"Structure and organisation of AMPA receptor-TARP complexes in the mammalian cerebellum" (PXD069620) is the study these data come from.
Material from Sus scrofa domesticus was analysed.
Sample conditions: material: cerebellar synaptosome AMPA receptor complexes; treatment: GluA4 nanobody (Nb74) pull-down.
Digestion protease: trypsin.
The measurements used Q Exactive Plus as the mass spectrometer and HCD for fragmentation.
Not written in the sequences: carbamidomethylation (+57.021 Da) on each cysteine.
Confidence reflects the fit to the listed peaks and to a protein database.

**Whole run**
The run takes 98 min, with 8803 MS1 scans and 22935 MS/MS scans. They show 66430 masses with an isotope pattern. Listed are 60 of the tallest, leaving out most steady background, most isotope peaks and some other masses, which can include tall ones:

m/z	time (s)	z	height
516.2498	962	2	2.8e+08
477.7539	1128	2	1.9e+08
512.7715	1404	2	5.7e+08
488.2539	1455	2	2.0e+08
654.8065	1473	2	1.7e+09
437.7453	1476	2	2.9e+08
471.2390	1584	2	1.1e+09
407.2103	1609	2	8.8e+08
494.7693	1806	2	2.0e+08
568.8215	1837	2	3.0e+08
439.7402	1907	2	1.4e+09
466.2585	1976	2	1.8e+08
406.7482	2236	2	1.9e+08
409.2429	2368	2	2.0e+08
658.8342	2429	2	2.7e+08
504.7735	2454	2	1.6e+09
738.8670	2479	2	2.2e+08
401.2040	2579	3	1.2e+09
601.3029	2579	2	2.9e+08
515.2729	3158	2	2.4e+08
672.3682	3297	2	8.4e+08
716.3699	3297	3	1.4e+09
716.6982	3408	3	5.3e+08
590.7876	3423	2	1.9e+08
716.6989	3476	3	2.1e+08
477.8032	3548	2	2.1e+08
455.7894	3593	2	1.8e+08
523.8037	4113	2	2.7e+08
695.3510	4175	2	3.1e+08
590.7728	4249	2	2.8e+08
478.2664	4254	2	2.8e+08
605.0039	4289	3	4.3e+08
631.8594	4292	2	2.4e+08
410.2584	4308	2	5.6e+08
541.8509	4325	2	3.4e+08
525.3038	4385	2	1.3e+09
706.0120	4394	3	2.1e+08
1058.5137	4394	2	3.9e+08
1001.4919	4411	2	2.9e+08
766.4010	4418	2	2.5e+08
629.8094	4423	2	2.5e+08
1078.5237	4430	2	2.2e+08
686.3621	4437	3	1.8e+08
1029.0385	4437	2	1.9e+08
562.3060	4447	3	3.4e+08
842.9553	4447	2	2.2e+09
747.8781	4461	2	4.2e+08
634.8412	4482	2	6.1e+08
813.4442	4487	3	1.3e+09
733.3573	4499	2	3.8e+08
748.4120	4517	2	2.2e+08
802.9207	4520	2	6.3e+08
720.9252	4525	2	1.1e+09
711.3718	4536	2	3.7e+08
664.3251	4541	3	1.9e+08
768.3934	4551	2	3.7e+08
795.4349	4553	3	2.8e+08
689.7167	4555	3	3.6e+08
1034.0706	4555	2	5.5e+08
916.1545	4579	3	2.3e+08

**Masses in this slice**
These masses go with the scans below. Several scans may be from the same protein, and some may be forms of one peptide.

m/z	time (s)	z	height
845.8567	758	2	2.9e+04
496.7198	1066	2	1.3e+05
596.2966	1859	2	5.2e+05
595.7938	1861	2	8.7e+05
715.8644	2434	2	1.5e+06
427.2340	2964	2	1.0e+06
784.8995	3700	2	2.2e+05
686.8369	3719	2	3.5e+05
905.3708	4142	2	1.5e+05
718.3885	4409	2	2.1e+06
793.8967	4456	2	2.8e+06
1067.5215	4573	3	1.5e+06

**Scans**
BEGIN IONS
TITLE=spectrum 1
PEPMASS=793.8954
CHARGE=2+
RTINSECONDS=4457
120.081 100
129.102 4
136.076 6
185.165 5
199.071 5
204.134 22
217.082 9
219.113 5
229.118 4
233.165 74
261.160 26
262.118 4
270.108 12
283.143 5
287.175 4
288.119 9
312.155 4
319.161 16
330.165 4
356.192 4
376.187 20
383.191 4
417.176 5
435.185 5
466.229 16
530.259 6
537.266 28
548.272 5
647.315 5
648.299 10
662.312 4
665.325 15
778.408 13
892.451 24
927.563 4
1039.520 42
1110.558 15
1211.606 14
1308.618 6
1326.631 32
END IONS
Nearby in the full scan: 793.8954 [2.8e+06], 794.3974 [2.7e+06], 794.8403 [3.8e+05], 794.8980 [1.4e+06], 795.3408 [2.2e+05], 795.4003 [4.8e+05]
Shortlist: {"FLDTAFNLQAFDGK": "99%"}
From: 2-oxoglutarate dehydrogenase-like, mitochondrial (A0A8D1QHS0)
Assigned peaks: imm F = 120.08 | y1-H2O = 129.10 | int. DT-H2O = 199.07 | y2 = 204.13 | int. DT = 217.08 | int. AF = 219.11 | int. LD = 229.12 | a2 = 233.17 | b2 = 261.16 | int. FN = 262.12 | int. DTA-H2O = 270.11 | int. DTA = 288.12 | int. LDT-H2O = 312.16 | y3 = 319.16 | int. LDT = 330.17 | int. NLQ = 356.19 | b3 = 376.19 | int. DTAF = 435.19 | y4 = 466.23 | b5-H2O = 530.26 | y5 = 537.27 | b5 = 548.27 | y6-H2O = 647.32 | y6-NH3 = 648.30 | y6 = 665.33 | y7 = 778.41 | y8 = 892.45 | y9 = 1039.52 | y10 = 1110.56 | y11 = 1211.61 | y12-H2O = 1308.62 | y12 = 1326.63

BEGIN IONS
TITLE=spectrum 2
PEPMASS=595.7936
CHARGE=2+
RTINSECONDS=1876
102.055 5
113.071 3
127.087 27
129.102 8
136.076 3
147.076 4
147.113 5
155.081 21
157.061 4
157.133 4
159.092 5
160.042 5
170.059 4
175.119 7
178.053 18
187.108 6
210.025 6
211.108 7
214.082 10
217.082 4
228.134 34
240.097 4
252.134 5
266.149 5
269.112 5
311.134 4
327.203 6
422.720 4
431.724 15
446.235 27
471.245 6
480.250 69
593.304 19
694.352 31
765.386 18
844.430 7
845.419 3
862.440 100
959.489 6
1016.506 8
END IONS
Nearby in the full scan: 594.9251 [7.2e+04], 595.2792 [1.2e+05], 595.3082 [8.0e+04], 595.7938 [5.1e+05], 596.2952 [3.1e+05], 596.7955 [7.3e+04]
Shortlist: {"SSGPPATFPSSR": "99%"}
From: 2-oxoglutarate dehydrogenase-like, mitochondrial (A0A8D1QHS0)
Assigned peaks: int. GP-CO = 127.09 | a2 = 147.08 | int. GP = 155.08 | b2-H2O = 157.06 | y1 = 175.12 | b3-H2O = 214.08 | int. GPP = 252.13 | int. PPA = 266.15 | b4-H2O = 311.13 | y8-H2O 2+ = 422.72 | y8 2+ = 431.72 | y4 = 446.24 | y9-H2O 2+ = 471.25 | y9 2+ = 480.25 | y5 = 593.30 | y6 = 694.35 | y7 = 765.39 | y8-H2O = 844.43 | y8-NH3 = 845.42 | y8 = 862.44 | y9 = 959.49 | y10 = 1016.51

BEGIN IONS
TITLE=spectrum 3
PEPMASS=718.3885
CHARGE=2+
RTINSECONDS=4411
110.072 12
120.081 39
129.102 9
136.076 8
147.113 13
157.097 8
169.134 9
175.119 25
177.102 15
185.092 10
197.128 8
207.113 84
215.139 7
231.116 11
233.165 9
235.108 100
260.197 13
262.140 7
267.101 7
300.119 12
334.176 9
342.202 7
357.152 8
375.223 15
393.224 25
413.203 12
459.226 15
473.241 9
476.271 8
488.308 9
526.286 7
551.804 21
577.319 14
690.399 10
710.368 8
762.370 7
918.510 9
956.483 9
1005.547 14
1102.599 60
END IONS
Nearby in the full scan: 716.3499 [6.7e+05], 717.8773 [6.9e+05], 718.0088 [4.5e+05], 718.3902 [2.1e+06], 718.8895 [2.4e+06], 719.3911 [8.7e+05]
Shortlist: {"SFVPSDLITTIDK": "99%"}
From: 2-oxoglutarate dehydrogenase-like, mitochondrial (A0A8D1QHS0)
Assigned peaks: imm F = 120.08 | y1-H2O = 129.10 | y1 = 147.11 | int. PS-CO = 157.10 | int. VP-CO = 169.13 | int. PS = 185.09 | int. VP = 197.13 | a2 = 207.11 | int. IT = 215.14 | b2 = 235.11 | y2 = 262.14 | int. PSD = 300.12 | b3 = 334.18 | int. DLI = 342.20 | y3 = 375.22 | int. PSDL = 413.20 | y4 = 476.27 | int. PSDLI = 526.29 | y10 2+ = 551.80 | y5 = 577.32 | y6 = 690.40 | y8 = 918.51 | y9 = 1005.55 | y10 = 1102.60

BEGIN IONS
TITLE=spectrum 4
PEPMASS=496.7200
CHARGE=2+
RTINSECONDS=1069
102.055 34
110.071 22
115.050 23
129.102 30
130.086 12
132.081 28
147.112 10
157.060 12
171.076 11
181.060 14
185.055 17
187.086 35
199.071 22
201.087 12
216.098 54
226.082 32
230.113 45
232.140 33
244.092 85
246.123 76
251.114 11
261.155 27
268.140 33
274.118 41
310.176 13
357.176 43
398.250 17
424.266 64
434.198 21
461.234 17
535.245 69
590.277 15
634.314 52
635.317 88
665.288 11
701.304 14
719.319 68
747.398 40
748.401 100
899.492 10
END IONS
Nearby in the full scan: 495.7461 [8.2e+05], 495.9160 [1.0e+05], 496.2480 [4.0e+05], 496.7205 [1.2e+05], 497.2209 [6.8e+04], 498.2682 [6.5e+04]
Shortlist: {"SWEEAENK": "99%"}
From: Brevican core protein (BCAN, A0A4X1VYJ6)
Assigned peaks: imm E = 102.06 | y1-H2O = 129.10 | y1-NH3 = 130.09 | y1 = 147.11 | a2 = 246.12 | y2 = 261.16 | b2 = 274.12 | y4 = 461.23 | y5 = 590.28 | y6-H2O = 701.30 | y6 = 719.32

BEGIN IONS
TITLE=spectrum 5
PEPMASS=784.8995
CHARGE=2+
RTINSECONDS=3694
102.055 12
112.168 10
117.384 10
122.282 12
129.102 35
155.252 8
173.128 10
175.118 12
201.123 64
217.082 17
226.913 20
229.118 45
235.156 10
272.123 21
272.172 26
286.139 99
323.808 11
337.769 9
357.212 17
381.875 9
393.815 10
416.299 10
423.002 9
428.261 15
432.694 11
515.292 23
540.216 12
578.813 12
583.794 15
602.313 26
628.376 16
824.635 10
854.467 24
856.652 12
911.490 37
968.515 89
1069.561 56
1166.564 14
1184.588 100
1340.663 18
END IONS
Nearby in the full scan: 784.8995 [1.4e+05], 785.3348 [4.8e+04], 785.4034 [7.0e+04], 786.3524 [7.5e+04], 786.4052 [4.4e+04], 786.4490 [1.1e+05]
Shortlist: {"DIGVDTGGPELSGVPR": "99%"}
From: Brevican core protein (BCAN, A0A4X1VYJ6)
Assigned peaks: imm E = 102.06 | y1 = 175.12 | a2 = 201.12 | int. DT = 217.08 | b2 = 229.12 | int. GVD = 272.12 | y2 = 272.17 | b3 = 286.14 | int. LSGV = 357.21 | y4 = 428.26 | y5 = 515.29 | y12-H2O 2+ = 583.79 | y6 = 628.38 | y8 = 854.47 | y9 = 911.49 | y10 = 968.52 | y11 = 1069.56 | y12 = 1184.59

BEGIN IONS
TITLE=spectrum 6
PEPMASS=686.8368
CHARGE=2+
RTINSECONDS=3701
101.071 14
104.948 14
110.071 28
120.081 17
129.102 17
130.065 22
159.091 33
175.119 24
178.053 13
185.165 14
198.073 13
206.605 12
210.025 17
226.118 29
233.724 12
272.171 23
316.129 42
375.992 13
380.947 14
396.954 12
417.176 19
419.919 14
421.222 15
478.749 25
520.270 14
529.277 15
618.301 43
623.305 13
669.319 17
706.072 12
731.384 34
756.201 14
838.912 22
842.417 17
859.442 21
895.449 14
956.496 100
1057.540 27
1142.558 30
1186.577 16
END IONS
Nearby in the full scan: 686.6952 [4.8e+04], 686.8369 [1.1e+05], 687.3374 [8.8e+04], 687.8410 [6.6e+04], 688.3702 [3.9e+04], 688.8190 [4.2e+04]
Shortlist: {"WETPQISCVPR": "99%"}
From: Brevican core protein (BCAN, A0A4X1VYJ6)
Assigned peaks: imm Q = 101.07 | imm W = 159.09 | y1 = 175.12 | int. PQ = 226.12 | y2 = 272.17 | b2 = 316.13 | b3 = 417.18 | y7-H2O 2+ = 421.22 | y8 2+ = 478.75 | y9-H2O 2+ = 520.27 | y9 2+ = 529.28 | y5 = 618.30 | y6 = 731.38 | y7 = 859.44 | y8 = 956.50 | y9 = 1057.54 | y10 = 1186.58

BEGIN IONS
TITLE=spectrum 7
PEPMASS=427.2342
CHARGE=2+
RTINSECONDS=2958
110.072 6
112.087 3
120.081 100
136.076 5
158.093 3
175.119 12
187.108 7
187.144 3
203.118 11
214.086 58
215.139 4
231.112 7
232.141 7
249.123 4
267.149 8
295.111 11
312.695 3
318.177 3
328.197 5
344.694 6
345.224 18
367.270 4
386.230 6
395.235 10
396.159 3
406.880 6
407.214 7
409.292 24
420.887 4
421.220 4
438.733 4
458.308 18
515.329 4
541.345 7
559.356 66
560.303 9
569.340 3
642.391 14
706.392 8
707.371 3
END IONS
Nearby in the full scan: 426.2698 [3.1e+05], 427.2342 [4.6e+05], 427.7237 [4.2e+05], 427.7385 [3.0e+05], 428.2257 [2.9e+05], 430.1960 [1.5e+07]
Shortlist: {"FM[+15.9949]TILGR": "99%"}
From: 2-oxoglutarate dehydrogenase-like, mitochondrial (A0A8D1QHS0)
Assigned peaks: imm R-NH3 = 112.09 | imm F = 120.08 | y1-NH3 = 158.09 | y1 = 175.12 | int. TI-CO = 187.14 | int. TI = 215.14 | b2-CH4SO = 231.11 | y2 = 232.14 | b2 = 295.11 | y3-NH3 = 328.20 | y6-H2O 2+ = 344.69 | y3 = 345.22 | prec-CH4SO 2+ = 395.24 | b3 = 396.16 | y4 = 458.31 | y5-H2O = 541.35 | y5 = 559.36 | y6-CH4SO = 642.39 | y6 = 706.39

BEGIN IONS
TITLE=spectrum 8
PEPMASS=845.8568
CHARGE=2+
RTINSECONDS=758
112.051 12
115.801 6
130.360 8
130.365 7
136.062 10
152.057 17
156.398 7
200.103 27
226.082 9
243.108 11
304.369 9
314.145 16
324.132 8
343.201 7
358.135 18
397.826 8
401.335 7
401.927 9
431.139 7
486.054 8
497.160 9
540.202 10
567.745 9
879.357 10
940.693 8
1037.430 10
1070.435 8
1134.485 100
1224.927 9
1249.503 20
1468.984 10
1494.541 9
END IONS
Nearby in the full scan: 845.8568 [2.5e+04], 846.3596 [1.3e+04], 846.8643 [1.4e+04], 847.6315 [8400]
Shortlist: {"AQNQDPGTGETCEGAR": "90%"}
From: DnaJ homolog subfamily B member 2 isoform b (A0A480K1J7)
Assigned peaks: b2 = 200.10 | int. QN = 243.11 | b3 = 314.15 | int. NQD = 358.14 | b5-NH3 = 540.20 | y11 2+ = 567.75 | y8 = 879.36 | y10 = 1037.43 | y11 = 1134.49 | y12 = 1249.50

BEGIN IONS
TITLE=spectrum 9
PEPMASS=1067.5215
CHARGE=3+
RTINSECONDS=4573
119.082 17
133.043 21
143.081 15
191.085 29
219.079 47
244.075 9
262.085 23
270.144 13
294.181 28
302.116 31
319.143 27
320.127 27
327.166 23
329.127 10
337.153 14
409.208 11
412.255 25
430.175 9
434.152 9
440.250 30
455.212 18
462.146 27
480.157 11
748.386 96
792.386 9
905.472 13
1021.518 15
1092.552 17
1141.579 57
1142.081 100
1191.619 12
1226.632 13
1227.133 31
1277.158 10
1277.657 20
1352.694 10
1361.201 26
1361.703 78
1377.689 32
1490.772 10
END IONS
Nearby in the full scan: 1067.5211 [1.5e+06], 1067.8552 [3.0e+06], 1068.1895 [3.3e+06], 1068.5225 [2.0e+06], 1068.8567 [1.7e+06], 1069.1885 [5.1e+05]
Shortlist: {"SMTCPATGIPEDVLTHIGEVASSVPLEDFK": "90%"}
From: 2-oxoglutarate dehydrogenase-like, mitochondrial (A0A8D1QHS0)
Assigned peaks: imm C(cam) = 133.04 | a2 = 191.09 | b2 = 219.08 | int. TC-H2O = 244.08 | int. TC = 262.09 | int. PAT = 270.14 | y2 = 294.18 | b3-H2O = 302.12 | b3 = 320.13 | int. PATG = 327.17 | int. CPA = 329.13 | y3 = 409.21 | int. TCPA = 430.18 | int. PATGI = 440.25 | int. IPED = 455.21 | b4-H2O = 462.15 | b4 = 480.16 | y6 = 748.39 | y9 = 1021.52 | y10 = 1092.55 | y21 2+ = 1141.58 | y21 2+ iso1 = 1142.08 | y11 = 1191.62 | y23 2+ = 1226.63 | y23 2+ iso1 = 1227.13 | y24 2+ = 1277.16 | y24 2+ iso1 = 1277.66 | y26-NH3 2+ = 1352.69 | y26 2+ = 1361.20 | y26 2+ iso1 = 1361.70 | y13 = 1377.69 | y14 = 1490.77

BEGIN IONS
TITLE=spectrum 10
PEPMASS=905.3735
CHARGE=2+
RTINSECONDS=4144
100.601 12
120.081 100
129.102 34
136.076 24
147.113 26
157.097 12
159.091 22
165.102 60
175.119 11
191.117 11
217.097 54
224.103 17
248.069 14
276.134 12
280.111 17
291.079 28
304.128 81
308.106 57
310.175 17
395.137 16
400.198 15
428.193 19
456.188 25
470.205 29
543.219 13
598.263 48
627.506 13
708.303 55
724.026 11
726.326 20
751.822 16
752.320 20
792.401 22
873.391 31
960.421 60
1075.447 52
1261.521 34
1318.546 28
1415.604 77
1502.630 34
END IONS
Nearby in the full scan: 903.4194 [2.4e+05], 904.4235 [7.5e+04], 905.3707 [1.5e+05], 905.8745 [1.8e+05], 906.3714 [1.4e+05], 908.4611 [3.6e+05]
Shortlist: {"FCSPGWDSFQGACYK": "99%"}
From: Brevican core protein (BCAN, A0A4X1VYJ6)
Assigned peaks: imm F = 120.08 | y1-H2O = 129.10 | imm Y = 136.08 | y1 = 147.11 | imm W = 159.09 | int. CS = 248.07 | int. FQ = 276.13 | a2 = 280.11 | b2 = 308.11 | y2 = 310.18 | b3 = 395.14 | int. SPGW = 428.19 | int. PGWD = 456.19 | y3 = 470.21 | int. PGWDS = 543.22 | y5 = 598.26 | y12 2+ = 708.30 | y6 = 726.33 | y13 2+ = 751.82 | y13 2+ iso1 = 752.32 | y7 = 873.39 | y8 = 960.42 | y9 = 1075.45 | y10 = 1261.52 | y11 = 1318.55 | y12 = 1415.60 | y13 = 1502.63

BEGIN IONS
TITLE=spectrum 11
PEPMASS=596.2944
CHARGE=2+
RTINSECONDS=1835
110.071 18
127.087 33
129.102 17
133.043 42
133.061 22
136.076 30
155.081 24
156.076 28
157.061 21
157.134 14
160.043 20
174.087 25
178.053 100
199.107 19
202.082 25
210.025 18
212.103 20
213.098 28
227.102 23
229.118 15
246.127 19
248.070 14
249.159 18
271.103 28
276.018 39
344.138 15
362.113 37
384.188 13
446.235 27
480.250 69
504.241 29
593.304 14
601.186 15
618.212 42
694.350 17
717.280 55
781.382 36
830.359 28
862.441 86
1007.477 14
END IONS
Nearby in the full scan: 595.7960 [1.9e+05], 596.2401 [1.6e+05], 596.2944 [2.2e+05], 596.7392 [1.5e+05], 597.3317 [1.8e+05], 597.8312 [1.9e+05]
Shortlist: {"SSGPPATFPSSR picked at isotope +1": "90%"}
From: 2-oxoglutarate dehydrogenase-like, mitochondrial (A0A8D1QHS0)
Assigned peaks: b2-H2O = 157.06 | y4 = 446.24 | y9 2+ = 480.25 | y5 = 593.30 | y6 = 694.35 | y8 = 862.44

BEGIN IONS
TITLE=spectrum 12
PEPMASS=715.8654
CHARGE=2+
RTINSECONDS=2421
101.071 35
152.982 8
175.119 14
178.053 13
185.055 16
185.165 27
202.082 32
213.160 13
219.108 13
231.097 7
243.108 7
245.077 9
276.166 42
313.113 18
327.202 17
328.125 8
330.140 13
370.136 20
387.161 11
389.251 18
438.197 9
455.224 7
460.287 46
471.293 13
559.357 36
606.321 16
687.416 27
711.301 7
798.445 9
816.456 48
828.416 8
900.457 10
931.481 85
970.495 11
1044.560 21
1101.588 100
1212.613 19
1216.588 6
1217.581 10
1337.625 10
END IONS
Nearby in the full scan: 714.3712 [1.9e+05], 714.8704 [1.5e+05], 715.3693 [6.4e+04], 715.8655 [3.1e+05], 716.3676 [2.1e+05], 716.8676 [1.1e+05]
Shortlist: {"SNQGLDEQVAITR": "99%"}
From: 2-oxoglutarate dehydrogenase-like, mitochondrial (A0A8D1QHS0)
Assigned peaks: imm Q = 101.07 | y1 = 175.12 | b2-NH3 = 185.06 | b2 = 202.08 | int. NQ = 243.11 | int. DE = 245.08 | y2 = 276.17 | b3-NH3 = 313.11 | b3 = 330.14 | b4-NH3 = 370.14 | b4 = 387.16 | y3 = 389.25 | y4 = 460.29 | y5 = 559.36 | y11-H2O 2+ = 606.32 | y6 = 687.42 | y7-H2O = 798.45 | y7 = 816.46 | y8 = 931.48 | y9 = 1044.56 | y10 = 1101.59 | y11-NH3 = 1212.61

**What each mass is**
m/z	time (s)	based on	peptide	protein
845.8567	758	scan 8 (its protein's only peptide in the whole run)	AQNQDPGTGETCEGAR	DnaJ homolog subfamily B member 2 isoform b (A0A480K1J7) (rests on one peptide)
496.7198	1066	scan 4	SWEEAENK	BCAN
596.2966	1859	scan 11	SSGPPATFPSSR picked at isotope +1	2-oxoglutarate dehydrogenase-like, mitochondrial (A0A8D1QHS0)
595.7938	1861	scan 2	SSGPPATFPSSR	2-oxoglutarate dehydrogenase-like, mitochondrial (A0A8D1QHS0)
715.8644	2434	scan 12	SNQGLDEQVAITR	2-oxoglutarate dehydrogenase-like, mitochondrial (A0A8D1QHS0)
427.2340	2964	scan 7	FM[+15.9949]TILGR	2-oxoglutarate dehydrogenase-like, mitochondrial (A0A8D1QHS0)
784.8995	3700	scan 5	DIGVDTGGPELSGVPR	BCAN
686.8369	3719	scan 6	WETPQISCVPR	BCAN
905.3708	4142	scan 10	FCSPGWDSFQGACYK	BCAN
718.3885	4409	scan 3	SFVPSDLITTIDK	2-oxoglutarate dehydrogenase-like, mitochondrial (A0A8D1QHS0)
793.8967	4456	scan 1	FLDTAFNLQAFDGK	2-oxoglutarate dehydrogenase-like, mitochondrial (A0A8D1QHS0)
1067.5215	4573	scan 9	SMTCPATGIPEDVLTHIGEVASSVPLEDFK	2-oxoglutarate dehydrogenase-like, mitochondrial (A0A8D1QHS0)

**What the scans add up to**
- Scans 1, 2, 3, 7, 9, 11 and 12: 6 peptides of 2-oxoglutarate dehydrogenase-like, mitochondrial (A0A8D1QHS0). These scans cover residues 104-115, 217-229, 659-688, 974-986, 1030-1036 and 1066-1079 of its 1081 residues.
- Scans 4, 5, 6 and 10: 4 peptides of Brevican core protein (BCAN, A0A4X1VYJ6). These scans cover residues 602-617, 725-739, 746-753 and 902-912 of its 971 residues.